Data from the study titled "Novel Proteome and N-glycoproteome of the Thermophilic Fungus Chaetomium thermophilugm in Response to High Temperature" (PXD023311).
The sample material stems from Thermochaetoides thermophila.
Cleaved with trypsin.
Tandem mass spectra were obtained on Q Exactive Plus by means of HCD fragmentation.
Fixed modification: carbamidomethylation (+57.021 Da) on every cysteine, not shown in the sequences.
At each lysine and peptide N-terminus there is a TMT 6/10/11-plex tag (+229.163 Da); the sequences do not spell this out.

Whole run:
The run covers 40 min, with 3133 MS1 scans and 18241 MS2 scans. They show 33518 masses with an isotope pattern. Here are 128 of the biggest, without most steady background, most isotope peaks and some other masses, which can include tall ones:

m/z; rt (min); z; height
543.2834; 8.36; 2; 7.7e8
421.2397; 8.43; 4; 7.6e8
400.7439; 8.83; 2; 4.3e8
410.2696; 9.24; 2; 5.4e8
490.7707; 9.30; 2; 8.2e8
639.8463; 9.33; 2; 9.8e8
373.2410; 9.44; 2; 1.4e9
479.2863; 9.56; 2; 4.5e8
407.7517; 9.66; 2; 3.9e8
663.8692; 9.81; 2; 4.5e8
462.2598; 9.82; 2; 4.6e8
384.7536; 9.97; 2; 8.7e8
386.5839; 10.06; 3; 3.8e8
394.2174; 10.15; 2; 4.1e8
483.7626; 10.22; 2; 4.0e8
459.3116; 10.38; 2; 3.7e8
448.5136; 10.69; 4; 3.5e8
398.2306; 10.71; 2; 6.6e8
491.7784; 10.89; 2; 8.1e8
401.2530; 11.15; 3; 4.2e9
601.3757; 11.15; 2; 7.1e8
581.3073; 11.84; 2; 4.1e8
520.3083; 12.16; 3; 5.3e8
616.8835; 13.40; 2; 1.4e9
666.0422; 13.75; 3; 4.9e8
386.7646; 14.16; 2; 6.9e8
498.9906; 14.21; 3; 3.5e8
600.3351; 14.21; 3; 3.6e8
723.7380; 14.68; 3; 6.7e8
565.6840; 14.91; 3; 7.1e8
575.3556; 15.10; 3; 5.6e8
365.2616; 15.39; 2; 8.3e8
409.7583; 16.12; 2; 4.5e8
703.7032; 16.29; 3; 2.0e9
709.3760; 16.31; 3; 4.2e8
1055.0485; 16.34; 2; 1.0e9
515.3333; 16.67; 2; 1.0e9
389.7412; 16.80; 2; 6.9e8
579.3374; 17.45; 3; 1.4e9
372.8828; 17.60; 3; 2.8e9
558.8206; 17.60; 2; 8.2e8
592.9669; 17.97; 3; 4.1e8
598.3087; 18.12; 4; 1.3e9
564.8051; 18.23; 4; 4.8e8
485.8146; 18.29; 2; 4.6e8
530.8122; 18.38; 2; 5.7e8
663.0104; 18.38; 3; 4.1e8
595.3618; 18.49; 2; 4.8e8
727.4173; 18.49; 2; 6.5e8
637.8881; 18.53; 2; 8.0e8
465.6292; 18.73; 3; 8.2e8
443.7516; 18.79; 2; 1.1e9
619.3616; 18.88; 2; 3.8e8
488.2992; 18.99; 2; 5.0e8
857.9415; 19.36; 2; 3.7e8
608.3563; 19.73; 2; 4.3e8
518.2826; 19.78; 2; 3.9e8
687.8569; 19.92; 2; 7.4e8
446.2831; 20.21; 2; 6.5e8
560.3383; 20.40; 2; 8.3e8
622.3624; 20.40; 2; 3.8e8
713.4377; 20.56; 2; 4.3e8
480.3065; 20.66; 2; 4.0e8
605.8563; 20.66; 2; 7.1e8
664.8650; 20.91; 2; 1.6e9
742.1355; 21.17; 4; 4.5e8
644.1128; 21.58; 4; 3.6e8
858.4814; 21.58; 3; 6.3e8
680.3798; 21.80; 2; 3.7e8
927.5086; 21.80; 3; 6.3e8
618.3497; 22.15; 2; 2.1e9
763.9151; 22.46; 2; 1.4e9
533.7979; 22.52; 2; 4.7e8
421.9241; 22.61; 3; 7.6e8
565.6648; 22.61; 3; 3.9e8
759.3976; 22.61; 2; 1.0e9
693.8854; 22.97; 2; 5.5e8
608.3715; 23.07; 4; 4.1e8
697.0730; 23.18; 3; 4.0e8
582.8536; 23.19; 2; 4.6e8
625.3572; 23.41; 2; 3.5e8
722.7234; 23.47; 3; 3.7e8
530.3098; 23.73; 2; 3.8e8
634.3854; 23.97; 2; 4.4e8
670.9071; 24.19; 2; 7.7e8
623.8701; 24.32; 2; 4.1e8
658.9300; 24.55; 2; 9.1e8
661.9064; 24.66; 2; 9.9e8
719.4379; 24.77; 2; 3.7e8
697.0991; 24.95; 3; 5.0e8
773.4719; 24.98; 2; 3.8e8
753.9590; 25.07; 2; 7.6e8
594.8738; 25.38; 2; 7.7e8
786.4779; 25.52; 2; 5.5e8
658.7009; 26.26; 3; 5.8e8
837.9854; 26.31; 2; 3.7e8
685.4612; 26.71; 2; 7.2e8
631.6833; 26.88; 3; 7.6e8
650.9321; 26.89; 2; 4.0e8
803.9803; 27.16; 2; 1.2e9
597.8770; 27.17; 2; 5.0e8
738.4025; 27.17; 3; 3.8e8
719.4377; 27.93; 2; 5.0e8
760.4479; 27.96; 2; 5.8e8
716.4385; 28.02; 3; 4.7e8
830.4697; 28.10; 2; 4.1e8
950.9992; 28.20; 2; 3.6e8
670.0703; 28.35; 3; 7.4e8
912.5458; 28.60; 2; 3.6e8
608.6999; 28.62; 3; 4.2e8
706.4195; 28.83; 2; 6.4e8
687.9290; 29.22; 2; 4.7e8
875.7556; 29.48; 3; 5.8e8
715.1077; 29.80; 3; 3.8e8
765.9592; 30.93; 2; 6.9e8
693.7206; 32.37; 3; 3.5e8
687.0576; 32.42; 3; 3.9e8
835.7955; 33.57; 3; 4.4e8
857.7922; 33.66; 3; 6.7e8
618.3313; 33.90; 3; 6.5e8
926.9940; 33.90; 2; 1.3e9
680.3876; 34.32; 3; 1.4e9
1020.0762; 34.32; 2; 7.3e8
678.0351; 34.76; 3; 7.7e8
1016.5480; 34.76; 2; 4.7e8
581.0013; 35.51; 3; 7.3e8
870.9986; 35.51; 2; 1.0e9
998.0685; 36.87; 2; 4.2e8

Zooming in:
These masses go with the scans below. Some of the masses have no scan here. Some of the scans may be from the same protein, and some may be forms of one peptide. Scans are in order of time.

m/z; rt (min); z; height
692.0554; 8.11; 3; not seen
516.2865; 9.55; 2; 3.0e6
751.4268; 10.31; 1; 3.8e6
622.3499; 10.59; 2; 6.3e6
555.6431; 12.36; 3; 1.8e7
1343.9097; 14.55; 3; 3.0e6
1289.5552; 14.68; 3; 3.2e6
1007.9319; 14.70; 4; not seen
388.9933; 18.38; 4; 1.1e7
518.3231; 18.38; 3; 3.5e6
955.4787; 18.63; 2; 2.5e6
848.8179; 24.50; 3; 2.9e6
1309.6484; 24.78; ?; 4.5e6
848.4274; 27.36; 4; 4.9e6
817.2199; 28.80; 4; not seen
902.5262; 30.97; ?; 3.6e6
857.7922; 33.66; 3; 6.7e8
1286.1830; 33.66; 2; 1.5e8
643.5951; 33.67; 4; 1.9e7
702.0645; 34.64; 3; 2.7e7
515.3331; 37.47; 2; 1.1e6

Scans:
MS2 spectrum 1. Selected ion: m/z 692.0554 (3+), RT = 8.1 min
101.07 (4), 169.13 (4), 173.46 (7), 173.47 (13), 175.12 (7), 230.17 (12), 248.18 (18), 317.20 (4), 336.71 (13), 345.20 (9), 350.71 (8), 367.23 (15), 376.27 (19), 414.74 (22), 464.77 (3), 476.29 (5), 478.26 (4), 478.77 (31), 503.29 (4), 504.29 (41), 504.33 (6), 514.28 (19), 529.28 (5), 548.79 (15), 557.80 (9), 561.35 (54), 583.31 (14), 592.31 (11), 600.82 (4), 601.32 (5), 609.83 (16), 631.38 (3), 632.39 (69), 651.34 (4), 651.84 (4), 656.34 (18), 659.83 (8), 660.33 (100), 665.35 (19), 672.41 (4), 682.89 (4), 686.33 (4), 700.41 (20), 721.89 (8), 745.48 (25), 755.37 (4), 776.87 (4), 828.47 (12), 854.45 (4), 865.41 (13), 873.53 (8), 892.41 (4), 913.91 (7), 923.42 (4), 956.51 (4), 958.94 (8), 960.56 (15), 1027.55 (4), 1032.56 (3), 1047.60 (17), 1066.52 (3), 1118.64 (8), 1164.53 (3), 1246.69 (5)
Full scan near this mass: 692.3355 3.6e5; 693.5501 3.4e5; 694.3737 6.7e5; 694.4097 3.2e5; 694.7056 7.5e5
Possible peptides: {"HHPVQQASSQLAGQK": "99%"}
Fragment matches:
imm Q: 101.07
whole tag: 230.17
b4²⁺: 350.71
b1: 367.23
y1: 376.27
b5²⁺: 414.74
a2: 476.29
b6²⁺: 478.77
b2: 504.29
y2: 504.33
b7²⁺: 514.28
b8-H2O²⁺: 548.79
b8²⁺: 557.80
y3: 561.35
b9-H2O²⁺: 592.31
b9²⁺: 601.32
y4: 632.39
b10-H2O²⁺: 656.34
b10²⁺: 665.35
a4: 672.41
b4: 700.41
b11²⁺: 721.89
y5: 745.48
b5: 828.47
y6: 873.53
b6: 956.51
y7: 960.56
b7: 1027.55
y8: 1047.60
y9: 1118.64
y10: 1246.69

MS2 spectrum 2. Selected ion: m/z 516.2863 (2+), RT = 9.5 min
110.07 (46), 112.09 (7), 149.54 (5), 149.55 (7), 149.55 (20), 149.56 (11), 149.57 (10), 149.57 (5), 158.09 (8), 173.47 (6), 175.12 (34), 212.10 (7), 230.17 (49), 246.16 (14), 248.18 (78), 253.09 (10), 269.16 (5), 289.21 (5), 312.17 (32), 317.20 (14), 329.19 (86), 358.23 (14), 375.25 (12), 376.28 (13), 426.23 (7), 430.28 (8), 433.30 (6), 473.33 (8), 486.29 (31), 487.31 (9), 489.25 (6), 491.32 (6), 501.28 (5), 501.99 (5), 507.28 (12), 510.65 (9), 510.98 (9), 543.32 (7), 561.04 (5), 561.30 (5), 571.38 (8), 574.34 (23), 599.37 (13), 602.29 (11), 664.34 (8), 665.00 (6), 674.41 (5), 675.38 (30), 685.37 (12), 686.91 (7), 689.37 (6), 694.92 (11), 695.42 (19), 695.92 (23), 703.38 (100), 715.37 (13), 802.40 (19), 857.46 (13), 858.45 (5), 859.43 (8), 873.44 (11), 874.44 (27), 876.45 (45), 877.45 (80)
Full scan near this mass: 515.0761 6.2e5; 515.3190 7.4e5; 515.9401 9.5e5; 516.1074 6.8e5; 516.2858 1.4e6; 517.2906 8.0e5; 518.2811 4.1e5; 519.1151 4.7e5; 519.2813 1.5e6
Possible peptides: {"SLGSEPGR": "99%"}
Fragment matches:
imm R-NH3: 112.09
y1-NH3: 158.09
y1: 175.12
whole tag: 230.17
a1: 289.21
y3-NH3: 312.17
b1: 317.20
y3: 329.19
b2: 430.28
b3: 487.31
precursor-H2O²⁺: 507.28
b4: 574.34
y6: 602.29
a5: 675.38
b5-H2O: 685.37
b5: 703.38
y7: 715.37
b7: 857.46

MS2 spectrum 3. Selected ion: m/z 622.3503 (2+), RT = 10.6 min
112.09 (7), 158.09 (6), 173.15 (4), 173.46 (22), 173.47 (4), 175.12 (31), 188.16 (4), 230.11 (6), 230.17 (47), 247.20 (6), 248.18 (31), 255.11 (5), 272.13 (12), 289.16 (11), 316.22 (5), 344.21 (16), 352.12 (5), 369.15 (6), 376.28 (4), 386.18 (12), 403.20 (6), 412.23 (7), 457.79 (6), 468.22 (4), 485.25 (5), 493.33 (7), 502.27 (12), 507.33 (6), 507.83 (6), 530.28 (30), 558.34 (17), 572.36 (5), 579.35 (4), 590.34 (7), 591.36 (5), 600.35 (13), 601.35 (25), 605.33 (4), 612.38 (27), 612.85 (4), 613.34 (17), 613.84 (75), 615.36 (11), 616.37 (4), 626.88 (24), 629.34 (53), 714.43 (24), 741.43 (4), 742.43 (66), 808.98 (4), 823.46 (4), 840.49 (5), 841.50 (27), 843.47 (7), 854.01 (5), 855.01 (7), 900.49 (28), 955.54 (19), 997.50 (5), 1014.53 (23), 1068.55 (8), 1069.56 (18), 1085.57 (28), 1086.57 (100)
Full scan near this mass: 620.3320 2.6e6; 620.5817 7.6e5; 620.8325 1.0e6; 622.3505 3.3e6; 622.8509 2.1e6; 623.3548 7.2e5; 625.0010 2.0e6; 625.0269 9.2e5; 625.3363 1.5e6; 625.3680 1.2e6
Possible peptides: {"NGEVIVNNR": "99%"}
Fragment matches:
imm R-NH3: 112.09
y1-NH3: 158.09
y1: 175.12
whole tag: 230.17
y2-NH3: 272.13
y2: 289.16
a1: 316.22
b1: 344.21
y3-NH3: 386.18
y3: 403.20
y4-NH3: 485.25
y4: 502.27
b3: 530.28
precursor-NH3²⁺: 613.84
y5: 615.36
b4: 629.34
y6: 714.43
b5: 742.43
b6: 841.50
y7: 843.47
y8: 900.49
b7: 955.54

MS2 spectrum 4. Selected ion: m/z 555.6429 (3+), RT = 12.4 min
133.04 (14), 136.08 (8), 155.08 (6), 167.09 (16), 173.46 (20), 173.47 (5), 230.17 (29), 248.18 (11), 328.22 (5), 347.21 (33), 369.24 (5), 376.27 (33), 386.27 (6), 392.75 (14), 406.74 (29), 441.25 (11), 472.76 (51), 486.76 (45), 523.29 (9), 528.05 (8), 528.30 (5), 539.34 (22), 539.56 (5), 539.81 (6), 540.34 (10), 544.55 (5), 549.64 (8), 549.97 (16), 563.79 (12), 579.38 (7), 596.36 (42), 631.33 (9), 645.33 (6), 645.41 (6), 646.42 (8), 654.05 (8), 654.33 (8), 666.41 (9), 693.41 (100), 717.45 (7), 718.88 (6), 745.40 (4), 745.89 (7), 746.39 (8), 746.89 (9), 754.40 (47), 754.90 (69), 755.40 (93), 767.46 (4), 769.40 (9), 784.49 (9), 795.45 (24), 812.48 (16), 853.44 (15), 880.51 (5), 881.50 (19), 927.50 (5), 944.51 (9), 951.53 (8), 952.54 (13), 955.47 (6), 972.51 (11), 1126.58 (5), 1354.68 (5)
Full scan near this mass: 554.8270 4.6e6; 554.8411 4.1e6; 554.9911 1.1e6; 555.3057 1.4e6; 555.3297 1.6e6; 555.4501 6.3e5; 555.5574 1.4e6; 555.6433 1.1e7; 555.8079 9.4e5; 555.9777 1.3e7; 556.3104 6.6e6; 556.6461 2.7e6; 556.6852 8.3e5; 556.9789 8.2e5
Possible peptides: {"RPLSECPGYK": "99%"}
Fragment matches:
imm C(cam): 133.04
imm Y: 136.08
int. PG: 155.08
whole tag: 230.17
y4²⁺: 347.21
y1: 376.27
b1: 386.27
b5²⁺: 406.74
b6²⁺: 486.76
y2: 539.34
precursor-H2O³⁺: 549.64
precursor-NH3³⁺: 549.97
b8²⁺: 563.79
b3-NH3: 579.38
y3: 596.36
y9-H2O²⁺: 631.33
b9²⁺: 645.33
b4-NH3: 666.41
y4: 693.41
a5: 784.49
b5-NH3: 795.45
b5: 812.48
y5: 853.44
a6: 944.51
b6: 972.51
b8: 1126.58

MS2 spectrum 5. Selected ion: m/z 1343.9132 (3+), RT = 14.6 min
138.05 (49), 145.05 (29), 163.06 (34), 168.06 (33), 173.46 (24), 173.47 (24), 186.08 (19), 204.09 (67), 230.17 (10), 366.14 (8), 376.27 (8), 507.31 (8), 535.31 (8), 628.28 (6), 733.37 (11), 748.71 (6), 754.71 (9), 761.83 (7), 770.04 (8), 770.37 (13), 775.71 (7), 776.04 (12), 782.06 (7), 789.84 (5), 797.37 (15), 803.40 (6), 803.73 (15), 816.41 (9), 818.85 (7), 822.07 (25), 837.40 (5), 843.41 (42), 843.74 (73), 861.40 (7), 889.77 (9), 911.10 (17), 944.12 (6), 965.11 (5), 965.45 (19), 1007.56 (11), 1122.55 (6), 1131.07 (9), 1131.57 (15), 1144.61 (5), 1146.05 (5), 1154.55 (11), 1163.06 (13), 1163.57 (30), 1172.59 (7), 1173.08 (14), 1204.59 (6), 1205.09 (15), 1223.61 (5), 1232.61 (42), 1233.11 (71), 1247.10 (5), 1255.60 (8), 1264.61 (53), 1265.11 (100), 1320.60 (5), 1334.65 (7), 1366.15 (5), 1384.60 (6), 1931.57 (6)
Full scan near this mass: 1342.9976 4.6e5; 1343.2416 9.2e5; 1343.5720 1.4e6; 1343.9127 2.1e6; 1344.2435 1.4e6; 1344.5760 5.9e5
Possible peptides: {"AAYM(ox)DSWNAEHGGISN(HexNAc2Hex8)K via the M+2 peak": "90%"}
Fragment matches:
HexNAc fragment: 138.05
HexNAc-2H2O: 168.06
HexNAc-H2O: 186.08
HexNAc: 204.09
whole tag: 230.17
HexHexNAc: 366.14
y1: 376.27
a3: 507.31
b3: 535.31
b5-CH4SO: 733.37
Y0³⁺: 775.71
Y0³⁺+i: 776.04
b12²⁺: 789.84
b5: 797.37
Y1³⁺: 843.41
Y1³⁺+i: 843.74
Y2³⁺: 911.10
Y3³⁺: 965.11
Y3³⁺+i: 965.45
Y0²⁺: 1163.06
Y0²⁺+i: 1163.57
Y1²⁺: 1264.61
Y1²⁺+i: 1265.11
b10-CH4SO: 1320.60
Y2²⁺: 1366.15
b10: 1384.60

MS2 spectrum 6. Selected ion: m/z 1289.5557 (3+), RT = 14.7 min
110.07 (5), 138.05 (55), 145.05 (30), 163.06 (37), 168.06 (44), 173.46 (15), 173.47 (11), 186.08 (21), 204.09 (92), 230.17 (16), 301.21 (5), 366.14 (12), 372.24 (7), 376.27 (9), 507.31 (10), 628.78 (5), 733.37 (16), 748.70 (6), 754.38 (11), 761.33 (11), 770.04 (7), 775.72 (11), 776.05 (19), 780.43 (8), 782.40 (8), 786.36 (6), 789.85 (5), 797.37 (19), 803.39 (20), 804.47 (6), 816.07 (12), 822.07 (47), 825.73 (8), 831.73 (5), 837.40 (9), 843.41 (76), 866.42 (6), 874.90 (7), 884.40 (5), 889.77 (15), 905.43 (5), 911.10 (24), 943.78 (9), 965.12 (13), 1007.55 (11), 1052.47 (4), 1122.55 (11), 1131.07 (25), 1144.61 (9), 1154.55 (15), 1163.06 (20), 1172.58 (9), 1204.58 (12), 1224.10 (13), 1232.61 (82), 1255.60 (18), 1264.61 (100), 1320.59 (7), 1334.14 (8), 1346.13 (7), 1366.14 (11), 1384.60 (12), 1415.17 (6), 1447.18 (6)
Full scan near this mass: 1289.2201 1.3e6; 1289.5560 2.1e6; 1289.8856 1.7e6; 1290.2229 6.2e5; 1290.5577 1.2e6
Possible peptides: {"AAYM(ox)DSWNAEHGGISN(HexNAc2Hex7)K via the M+1 peak": "90%"}
Fragment matches:
imm H: 110.07
HexNAc fragment: 138.05
HexNAc-2H2O: 168.06
HexNAc-H2O: 186.08
HexNAc: 204.09
whole tag: 230.17
b1: 301.21
HexHexNAc: 366.14
b2: 372.24
y1: 376.27
a3: 507.31
b5-CH4SO: 733.37
b11²⁺: 761.33
Y0³⁺: 775.72
Y0³⁺+i: 776.05
b12²⁺: 789.85
b5: 797.37
y6: 804.47
Y1³⁺: 843.41
b14²⁺: 874.90
b6: 884.40
Y2³⁺: 911.10
Y3³⁺: 965.12
b7-H2O: 1052.47
Y0²⁺: 1163.06
Y1²⁺: 1264.61
b10-CH4SO: 1320.59
Y2²⁺: 1366.14
b10: 1384.60
Y3²⁺: 1447.18

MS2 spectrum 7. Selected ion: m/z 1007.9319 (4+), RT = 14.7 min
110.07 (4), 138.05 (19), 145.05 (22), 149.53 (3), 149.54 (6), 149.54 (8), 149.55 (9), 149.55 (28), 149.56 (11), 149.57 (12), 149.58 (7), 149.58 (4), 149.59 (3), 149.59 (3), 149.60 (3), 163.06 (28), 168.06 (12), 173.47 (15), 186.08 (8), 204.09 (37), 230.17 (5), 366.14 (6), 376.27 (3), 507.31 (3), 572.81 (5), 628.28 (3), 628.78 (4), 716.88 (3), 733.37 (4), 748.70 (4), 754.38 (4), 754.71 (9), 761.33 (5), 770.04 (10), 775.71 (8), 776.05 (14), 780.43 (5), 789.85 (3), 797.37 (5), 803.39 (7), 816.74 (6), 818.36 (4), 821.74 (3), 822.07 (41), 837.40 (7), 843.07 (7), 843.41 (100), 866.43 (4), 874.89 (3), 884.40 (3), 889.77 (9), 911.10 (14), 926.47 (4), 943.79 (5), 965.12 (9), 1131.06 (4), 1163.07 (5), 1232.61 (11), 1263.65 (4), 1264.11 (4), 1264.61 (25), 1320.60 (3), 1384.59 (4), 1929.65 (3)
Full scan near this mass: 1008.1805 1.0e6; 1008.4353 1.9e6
Possible peptides: {"AAYM(ox)DSWNAEHGGISN(HexNAc2Hex8)K via the M+1 peak": "90%"}
Fragment matches:
imm H: 110.07
HexNAc fragment: 138.05
HexNAc-2H2O: 168.06
HexNAc-H2O: 186.08
HexNAc: 204.09
whole tag: 230.17
HexHexNAc: 366.14
y1: 376.27
a3: 507.31
b5-CH4SO: 733.37
b11²⁺: 761.33
Y0³⁺: 775.71
Y0³⁺+i: 776.05
b12²⁺: 789.85
b5: 797.37
b13²⁺: 818.36
Y1³⁺: 843.41
b14²⁺: 874.89
b6: 884.40
Y2³⁺: 911.10
Y3³⁺: 965.12
Y0²⁺: 1163.07
Y1²⁺: 1264.61
b10-CH4SO: 1320.60
b10: 1384.59

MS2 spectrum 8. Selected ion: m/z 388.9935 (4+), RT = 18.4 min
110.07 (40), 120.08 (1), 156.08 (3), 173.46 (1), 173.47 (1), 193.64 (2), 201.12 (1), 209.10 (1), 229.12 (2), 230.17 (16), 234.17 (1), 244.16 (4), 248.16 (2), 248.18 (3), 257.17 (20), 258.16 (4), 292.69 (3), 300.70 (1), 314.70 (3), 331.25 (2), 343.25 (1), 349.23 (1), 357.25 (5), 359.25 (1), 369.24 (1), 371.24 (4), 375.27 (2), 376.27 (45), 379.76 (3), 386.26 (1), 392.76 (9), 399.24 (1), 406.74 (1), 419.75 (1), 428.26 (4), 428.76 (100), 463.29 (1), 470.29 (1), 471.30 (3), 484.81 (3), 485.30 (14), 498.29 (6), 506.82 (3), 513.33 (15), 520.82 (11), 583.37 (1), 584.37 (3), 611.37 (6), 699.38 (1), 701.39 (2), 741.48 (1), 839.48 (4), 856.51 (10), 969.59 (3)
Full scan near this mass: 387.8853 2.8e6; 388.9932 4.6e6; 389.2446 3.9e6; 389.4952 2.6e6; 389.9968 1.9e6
Possible peptides: {"RELLDLAHK": "99%"}
Fragment matches:
imm H: 110.07
b1²⁺: 193.64
int. LD-CO: 201.12
int. AH: 209.10
int. LD: 229.12
whole tag: 230.17
y2²⁺: 257.17
b2²⁺: 258.16
y3²⁺: 292.69
b3²⁺: 314.70
y4²⁺: 349.23
y1-NH3: 359.25
b4²⁺: 371.24
y1: 376.27
y5²⁺: 406.74
b5-H2O²⁺: 419.75
b5²⁺: 428.76
y6²⁺: 463.29
b6²⁺: 485.30
b2-NH3: 498.29
y2: 513.33
b7²⁺: 520.82
y3: 584.37
b3-NH3: 611.37
b4: 741.48
b5-NH3: 839.48
b5: 856.51
b6: 969.59

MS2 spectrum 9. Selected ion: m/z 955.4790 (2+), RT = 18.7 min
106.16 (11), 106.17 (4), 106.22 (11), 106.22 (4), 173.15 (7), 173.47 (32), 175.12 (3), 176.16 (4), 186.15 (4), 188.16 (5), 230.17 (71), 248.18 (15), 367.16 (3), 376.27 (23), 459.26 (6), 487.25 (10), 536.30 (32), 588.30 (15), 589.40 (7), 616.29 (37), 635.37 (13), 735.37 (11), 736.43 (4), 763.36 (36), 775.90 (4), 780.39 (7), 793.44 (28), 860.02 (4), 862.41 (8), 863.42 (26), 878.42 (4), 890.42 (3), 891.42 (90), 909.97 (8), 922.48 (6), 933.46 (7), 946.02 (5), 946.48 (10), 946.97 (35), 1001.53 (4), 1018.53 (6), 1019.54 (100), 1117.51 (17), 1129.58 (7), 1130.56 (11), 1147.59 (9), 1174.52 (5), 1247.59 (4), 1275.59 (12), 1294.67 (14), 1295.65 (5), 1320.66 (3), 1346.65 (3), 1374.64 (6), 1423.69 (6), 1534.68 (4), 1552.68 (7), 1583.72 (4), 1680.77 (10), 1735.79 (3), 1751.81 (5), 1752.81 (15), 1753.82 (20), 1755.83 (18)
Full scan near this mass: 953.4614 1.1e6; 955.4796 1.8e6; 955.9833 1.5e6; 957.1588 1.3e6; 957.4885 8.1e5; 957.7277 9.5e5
Possible peptides: {"PCEFQPEGTVCK": "99%"}
Fragment matches:
whole tag: 230.17
y1: 376.27
a2: 459.26
b2: 487.25
y2: 536.30
a3: 588.30
b3: 616.29
y3: 635.37
a4: 735.37
y4: 736.43
b4: 763.36
y5: 793.44
a5: 863.42
b5: 891.42
y6: 922.48
precursor-H2O²⁺: 946.48
precursor-NH3²⁺: 946.97
y7-H2O: 1001.53
y7: 1019.54
b7: 1117.51
y8-H2O: 1129.58
y8-NH3: 1130.56
y8: 1147.59
b8: 1174.52
a9: 1247.59
b9: 1275.59
y9: 1294.67
a10: 1346.65
b10: 1374.64
y10: 1423.69
b11: 1534.68
y11: 1583.72

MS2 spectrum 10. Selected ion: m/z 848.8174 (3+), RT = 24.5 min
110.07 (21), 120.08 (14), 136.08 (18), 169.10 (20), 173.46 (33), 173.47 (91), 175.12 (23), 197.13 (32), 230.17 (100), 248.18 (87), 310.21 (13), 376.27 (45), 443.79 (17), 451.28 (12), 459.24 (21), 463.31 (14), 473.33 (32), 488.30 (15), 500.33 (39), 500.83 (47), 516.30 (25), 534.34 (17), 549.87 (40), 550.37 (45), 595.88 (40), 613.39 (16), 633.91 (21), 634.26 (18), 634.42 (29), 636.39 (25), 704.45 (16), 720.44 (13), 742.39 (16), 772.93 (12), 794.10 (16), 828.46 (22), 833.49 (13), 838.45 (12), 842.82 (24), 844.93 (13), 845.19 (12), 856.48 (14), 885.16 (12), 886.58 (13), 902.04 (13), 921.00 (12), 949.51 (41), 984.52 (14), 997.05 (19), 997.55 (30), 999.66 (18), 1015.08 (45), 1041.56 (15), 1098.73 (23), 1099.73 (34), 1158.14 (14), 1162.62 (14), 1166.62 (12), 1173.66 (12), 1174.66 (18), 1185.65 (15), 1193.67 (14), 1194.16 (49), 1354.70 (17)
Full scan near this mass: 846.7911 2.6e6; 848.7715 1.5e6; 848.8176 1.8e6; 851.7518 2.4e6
Possible peptides: {"TNAPEIQ(deam)AAIDKEGAISK": "95%"}
Fragment matches:
whole tag: 230.17
y1: 376.27
y2: 463.31
a3: 488.30
b3: 516.30
y7²⁺: 595.88
y5: 704.45
b5: 742.39
y6: 833.49
b6-NH3: 838.45
precursor-H2O³⁺: 842.82
b12²⁺: 856.48
y13²⁺: 902.04
b13²⁺: 921.00
b14²⁺: 949.51
b7: 984.52
y15²⁺: 1015.08
b11: 1354.70

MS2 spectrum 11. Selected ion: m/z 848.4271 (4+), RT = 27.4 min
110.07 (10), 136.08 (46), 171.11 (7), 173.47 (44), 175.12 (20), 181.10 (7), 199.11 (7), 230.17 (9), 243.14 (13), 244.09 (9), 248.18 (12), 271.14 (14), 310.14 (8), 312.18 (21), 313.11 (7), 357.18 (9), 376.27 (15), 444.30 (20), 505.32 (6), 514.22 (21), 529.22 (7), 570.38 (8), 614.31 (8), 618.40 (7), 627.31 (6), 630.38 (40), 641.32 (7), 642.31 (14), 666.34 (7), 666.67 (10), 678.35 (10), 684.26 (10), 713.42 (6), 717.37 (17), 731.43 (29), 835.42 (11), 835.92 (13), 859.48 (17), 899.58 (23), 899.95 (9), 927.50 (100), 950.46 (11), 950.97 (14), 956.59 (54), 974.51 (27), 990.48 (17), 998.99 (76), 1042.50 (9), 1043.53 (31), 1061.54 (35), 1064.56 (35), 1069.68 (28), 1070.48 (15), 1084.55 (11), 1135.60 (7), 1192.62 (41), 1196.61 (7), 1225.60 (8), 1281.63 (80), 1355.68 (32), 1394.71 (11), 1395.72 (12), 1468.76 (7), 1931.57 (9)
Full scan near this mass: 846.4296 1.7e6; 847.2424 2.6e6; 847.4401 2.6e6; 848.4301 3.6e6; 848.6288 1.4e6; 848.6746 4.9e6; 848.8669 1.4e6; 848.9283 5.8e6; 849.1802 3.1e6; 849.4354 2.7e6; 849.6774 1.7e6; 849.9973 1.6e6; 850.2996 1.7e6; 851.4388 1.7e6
Possible peptides: {"TLWTQDSYGIPTESNLYGAHPIYLEHR": "99%"}
Fragment matches:
imm H: 110.07
imm Y: 136.08
int. GI: 171.11
y1: 175.12
int. PT-H2O: 181.10
int. PT: 199.11
whole tag: 230.17
int. QD: 244.09
y2: 312.18
b2: 444.30
int. PTESN: 529.22
b3: 630.38
int. PTESNL: 642.31
y17³⁺: 666.34
y17³⁺+i: 666.67
y11²⁺: 678.35
b4-H2O: 713.42
y5: 717.37
b4: 731.43
y14²⁺: 835.42
y14²⁺+i: 835.92
b5: 859.48
y15²⁺: 899.95
y7: 927.50
y16²⁺: 950.46
y16²⁺+i: 950.97
b6: 974.51
y17-NH3²⁺: 990.48
y17²⁺: 998.99
b7-H2O: 1043.53
b7: 1061.54
y8: 1064.56
y9: 1135.60
y10: 1192.62
b9: 1281.63
y11: 1355.68
b10: 1394.71
b10+i: 1395.72
y12: 1468.76

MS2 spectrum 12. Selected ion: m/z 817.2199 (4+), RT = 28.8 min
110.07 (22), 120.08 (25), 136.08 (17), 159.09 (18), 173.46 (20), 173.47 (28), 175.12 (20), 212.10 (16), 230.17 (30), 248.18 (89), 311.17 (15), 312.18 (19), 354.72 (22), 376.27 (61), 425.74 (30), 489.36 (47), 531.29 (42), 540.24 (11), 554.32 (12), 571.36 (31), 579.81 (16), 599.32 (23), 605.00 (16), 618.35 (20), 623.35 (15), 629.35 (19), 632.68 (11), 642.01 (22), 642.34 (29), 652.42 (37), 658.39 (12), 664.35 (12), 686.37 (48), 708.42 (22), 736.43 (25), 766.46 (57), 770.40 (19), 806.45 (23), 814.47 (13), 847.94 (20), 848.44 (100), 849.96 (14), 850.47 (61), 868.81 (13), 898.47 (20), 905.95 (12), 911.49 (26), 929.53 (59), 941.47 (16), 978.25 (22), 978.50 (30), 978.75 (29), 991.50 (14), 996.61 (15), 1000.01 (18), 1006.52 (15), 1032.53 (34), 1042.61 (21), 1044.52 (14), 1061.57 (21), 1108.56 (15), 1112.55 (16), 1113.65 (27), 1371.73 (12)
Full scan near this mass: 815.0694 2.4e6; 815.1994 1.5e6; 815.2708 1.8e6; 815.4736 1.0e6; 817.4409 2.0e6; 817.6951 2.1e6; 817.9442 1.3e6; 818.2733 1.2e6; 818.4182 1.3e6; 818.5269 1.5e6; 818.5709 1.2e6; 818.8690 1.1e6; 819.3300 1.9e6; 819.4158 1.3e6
Possible peptides: none found

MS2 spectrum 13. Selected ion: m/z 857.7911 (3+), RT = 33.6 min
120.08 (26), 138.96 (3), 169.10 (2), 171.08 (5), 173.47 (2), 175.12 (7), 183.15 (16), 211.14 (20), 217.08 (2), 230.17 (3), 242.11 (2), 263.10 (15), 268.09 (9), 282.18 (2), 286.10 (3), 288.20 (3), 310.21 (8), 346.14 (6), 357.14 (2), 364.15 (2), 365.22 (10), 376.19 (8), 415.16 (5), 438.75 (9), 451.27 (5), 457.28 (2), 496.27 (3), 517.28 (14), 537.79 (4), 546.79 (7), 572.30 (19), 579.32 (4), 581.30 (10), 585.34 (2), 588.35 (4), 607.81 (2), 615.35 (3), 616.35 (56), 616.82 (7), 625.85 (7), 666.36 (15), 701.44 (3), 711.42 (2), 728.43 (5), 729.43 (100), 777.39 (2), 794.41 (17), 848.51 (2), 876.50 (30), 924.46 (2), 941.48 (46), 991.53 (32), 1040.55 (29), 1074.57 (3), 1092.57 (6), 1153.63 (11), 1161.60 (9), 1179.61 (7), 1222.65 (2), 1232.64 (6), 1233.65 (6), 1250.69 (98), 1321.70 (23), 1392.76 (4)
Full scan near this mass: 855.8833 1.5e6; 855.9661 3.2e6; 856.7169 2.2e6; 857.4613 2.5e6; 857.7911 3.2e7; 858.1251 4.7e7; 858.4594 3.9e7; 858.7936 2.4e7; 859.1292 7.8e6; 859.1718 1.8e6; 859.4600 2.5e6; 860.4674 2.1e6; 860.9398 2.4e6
Possible peptides: {"TGEVLFDTSAAPLVFQSQYLR": "99%"}
Fragment matches:
imm F: 120.08
int. AP: 169.10
y1: 175.12
int. PL-CO: 183.15
int. PL: 211.14
int. DT: 217.08
whole tag: 230.17
int. FD: 263.10
int. APL: 282.18
y2: 288.20
int. PLV: 310.21
int. FDT-H2O: 346.14
int. FDT: 364.15
int. LFD: 376.19
y3: 451.27
int. PLVF: 457.28
b3: 517.28
y4: 579.32
int. PLVFQ: 585.34
a4: 588.35
b4: 616.35
y10²⁺: 625.85
y5: 666.36
a5: 701.44
b5-H2O: 711.42
b5: 729.43
y6-NH3: 777.39
y6: 794.41
a6: 848.51
b6: 876.50
y7-NH3: 924.46
y7: 941.48
b7: 991.53
y8: 1040.55
b8-H2O: 1074.57
b8: 1092.57
y9: 1153.63
b9-H2O: 1161.60
b9: 1179.61
b10-H2O: 1232.64
y10-NH3: 1233.65
y10: 1250.69
y12: 1392.76

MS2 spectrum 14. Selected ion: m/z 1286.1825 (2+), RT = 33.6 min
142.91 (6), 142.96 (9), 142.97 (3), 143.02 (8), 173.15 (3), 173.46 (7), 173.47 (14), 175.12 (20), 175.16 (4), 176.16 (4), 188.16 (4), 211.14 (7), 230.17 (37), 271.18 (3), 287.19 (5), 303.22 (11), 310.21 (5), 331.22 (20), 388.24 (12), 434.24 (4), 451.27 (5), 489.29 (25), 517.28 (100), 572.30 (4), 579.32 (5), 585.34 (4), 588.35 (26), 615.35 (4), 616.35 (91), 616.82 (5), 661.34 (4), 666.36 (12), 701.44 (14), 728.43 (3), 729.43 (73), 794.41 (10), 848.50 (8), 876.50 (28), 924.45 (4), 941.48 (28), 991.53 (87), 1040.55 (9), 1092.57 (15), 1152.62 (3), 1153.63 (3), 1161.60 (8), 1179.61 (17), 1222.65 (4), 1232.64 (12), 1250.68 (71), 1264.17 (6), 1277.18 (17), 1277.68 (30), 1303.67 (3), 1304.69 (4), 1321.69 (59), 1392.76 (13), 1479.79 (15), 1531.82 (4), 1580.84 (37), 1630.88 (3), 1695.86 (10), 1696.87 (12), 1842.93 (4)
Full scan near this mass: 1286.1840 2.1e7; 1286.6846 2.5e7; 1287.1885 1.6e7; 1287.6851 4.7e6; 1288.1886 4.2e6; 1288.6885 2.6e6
The same neutral mass as scan 13, at another charge and at about the same time. Shared peaks include scan 13's y4, y5, y6, y7, y8, y9, y10 and y12.
Possible peptides: {"TGEVLFDTSAAPLVFQSQYLR": "99%"}
Fragment matches:
y1: 175.12
int. PL: 211.14
whole tag: 230.17
y2-NH3: 271.18
a1: 303.22
int. PLV: 310.21
b1: 331.22
b2: 388.24
y3-NH3: 434.24
y3: 451.27
a3: 489.29
b3: 517.28
y4: 579.32
int. PLVFQ: 585.34
a4: 588.35
b4: 616.35
y5: 666.36
a5: 701.44
b5: 729.43
y6: 794.41
a6: 848.50
b6: 876.50
y7-NH3: 924.45
y7: 941.48
b7: 991.53
y8: 1040.55
b8: 1092.57
y9: 1153.63
b9-H2O: 1161.60
b9: 1179.61
b10-H2O: 1232.64
y10: 1250.68
precursor-H2O²⁺: 1277.18
precursor-NH3²⁺: 1277.68
b11-H2O: 1303.67
y11-NH3: 1304.69
b11: 1321.69
y12: 1392.76
y13: 1479.79
b13: 1531.82
y14: 1580.84
b14: 1630.88
y15: 1695.86
y15+i: 1696.87
y16: 1842.93

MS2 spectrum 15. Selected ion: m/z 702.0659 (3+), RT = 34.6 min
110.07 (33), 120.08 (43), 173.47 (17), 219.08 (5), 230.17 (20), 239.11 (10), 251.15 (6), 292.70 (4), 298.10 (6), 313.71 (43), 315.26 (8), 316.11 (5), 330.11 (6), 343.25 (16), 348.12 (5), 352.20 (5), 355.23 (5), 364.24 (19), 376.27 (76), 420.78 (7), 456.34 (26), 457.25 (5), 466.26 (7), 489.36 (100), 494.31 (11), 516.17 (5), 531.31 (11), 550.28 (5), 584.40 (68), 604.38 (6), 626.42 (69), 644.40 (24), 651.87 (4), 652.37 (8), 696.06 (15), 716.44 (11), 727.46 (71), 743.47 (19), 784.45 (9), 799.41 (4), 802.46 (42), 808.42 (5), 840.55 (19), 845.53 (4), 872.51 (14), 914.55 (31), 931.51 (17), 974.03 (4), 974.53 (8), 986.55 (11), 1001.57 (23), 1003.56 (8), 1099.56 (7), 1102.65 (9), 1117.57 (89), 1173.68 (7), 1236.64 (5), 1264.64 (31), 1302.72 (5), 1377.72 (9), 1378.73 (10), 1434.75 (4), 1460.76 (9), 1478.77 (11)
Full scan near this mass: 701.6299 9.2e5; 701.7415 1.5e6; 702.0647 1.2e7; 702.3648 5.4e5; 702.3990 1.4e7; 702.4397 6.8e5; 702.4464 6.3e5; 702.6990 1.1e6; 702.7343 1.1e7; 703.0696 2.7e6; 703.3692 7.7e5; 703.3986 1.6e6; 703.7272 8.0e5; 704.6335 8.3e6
Possible peptides: {"ILQW(diox)EADFLTHLK": "90%"}
Fragment matches:
imm H: 110.07
imm F: 120.08
whole tag: 230.17
int. TH: 239.11
int. HL: 251.15
int. EAD-H2O: 298.10
y3²⁺: 313.71
a1: 315.26
int. EAD: 316.11
int. W(diox)E-H2O: 330.11
b1: 343.25
int. W(diox)E: 348.12
int. LTH: 352.20
y4-H2O²⁺: 355.23
y4²⁺: 364.24
y1: 376.27
y5²⁺: 420.78
b2: 456.34
y2: 489.36
y6²⁺: 494.31
b3: 584.40
y3: 626.42
y9²⁺: 651.87
precursor-H2O³⁺: 696.06
y4: 727.46
b4-H2O: 784.45
b11-H2O²⁺: 799.41
b4: 802.46
b11²⁺: 808.42
y5: 840.55
b5: 931.51
b7-H2O: 1099.56
y7: 1102.65
b7: 1117.57
y8: 1173.68
a8: 1236.64
b8: 1264.64
y9: 1302.72
b9: 1377.72
b9+i: 1378.73
b10-H2O: 1460.76
b10: 1478.77

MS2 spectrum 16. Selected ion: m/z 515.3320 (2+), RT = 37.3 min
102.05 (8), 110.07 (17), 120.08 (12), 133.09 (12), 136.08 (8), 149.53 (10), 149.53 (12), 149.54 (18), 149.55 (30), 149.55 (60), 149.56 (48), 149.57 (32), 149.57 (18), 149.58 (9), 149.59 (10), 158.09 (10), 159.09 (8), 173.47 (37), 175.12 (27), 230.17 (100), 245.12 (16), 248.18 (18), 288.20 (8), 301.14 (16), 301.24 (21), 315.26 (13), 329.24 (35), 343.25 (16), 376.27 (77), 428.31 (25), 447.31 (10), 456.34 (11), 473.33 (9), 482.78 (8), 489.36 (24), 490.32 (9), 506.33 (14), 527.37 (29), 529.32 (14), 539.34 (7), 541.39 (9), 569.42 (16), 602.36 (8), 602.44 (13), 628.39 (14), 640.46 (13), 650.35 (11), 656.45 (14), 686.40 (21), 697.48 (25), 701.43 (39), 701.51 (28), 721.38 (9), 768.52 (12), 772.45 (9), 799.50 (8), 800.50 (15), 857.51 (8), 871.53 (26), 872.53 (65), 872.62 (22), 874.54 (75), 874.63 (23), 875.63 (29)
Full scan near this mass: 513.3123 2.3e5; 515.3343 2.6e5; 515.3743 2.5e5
Possible peptides: {"VVVIGASR": "99%"}
Fragment matches:
y1-NH3: 158.09
y1: 175.12
whole tag: 230.17
y2-NH3: 245.12
a1: 301.24
b1: 329.24
b2: 428.31
precursor-H2O²⁺: 506.33
b3: 527.37
y6: 602.36
b4: 640.46
b5: 697.48
y7: 701.43
b6: 768.52

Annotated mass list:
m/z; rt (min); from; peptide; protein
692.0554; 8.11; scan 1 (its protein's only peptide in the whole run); HHPVQQASSQLAGQK; Zinc finger domain-containing protein (G0SDU7) (rests on one peptide)
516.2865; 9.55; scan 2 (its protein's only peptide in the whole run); SLGSEPGR; Nodulin-like domain-containing protein (G0S657) (rests on one peptide)
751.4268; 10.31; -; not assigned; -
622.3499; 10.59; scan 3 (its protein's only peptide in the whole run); NGEVIVNNR; Probable acetate kinase (G0S0H4) (rests on one peptide)
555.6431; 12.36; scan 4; RPLSECPGYK; Probable alpha/beta-glucosidase agdC (G0SD45)
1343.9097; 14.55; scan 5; AAYM(ox)DSWNAEHGGISN(HexNAc2Hex8)K via the M+2 peak; Probable alpha/beta-glucosidase agdC (G0SD45)
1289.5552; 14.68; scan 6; AAYM(ox)DSWNAEHGGISN(HexNAc2Hex7)K via the M+1 peak; Probable alpha/beta-glucosidase agdC (G0SD45)
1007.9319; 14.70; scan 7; AAYM(ox)DSWNAEHGGISN(HexNAc2Hex8)K via the M+1 peak; Probable alpha/beta-glucosidase agdC (G0SD45)
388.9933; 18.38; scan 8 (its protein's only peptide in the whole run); RELLDLAHK; Mmc1 C-terminal domain-containing protein (G0SG69) (rests on one peptide)
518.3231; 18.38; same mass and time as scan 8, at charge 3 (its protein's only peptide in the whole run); RELLDLAHK; Mmc1 C-terminal domain-containing protein (G0SG69) (rests on one peptide)
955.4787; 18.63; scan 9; PCEFQPEGTVCK; Probable alpha/beta-glucosidase agdC (G0SD45)
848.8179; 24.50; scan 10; TNAPEIQ(deam)AAIDKEGAISK; ATP synthase subunit alpha (G0SHR7)
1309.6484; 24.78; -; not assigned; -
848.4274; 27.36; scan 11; TLWTQDSYGIPTESNLYGAHPIYLEHR; Probable alpha/beta-glucosidase agdC (G0SD45)
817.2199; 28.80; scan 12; not assigned; -
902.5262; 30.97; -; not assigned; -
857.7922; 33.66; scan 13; TGEVLFDTSAAPLVFQSQYLR; Probable alpha/beta-glucosidase agdC (G0SD45)
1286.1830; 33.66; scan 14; TGEVLFDTSAAPLVFQSQYLR; Probable alpha/beta-glucosidase agdC (G0SD45)
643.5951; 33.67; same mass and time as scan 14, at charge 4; TGEVLFDTSAAPLVFQSQYLR; Probable alpha/beta-glucosidase agdC (G0SD45)
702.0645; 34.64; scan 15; ILQW(diox)EADFLTHLK; ATP synthase subunit alpha (G0SHR7)
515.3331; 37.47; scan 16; VVVIGASR; Probable alpha/beta-glucosidase agdC (G0SD45)

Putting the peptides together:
- Scans 4, 5, 6, 7, 9, 11, 13, 14 and 16: 6 peptides of Probable alpha/beta-glucosidase agdC (CTHT_0050770, G0SD45, Chaetomium thermophilum). These scans cover residues 35-44, 140-160, 191-217, 478-489, 541-557 and 889-896 of its 926 residues.
- Scans 10 and 15: 2 peptides of ATP synthase subunit alpha (CTHT_0073120, G0SHR7, Chaetomium thermophilum). These scans cover residues 502-532 of its 552 residues.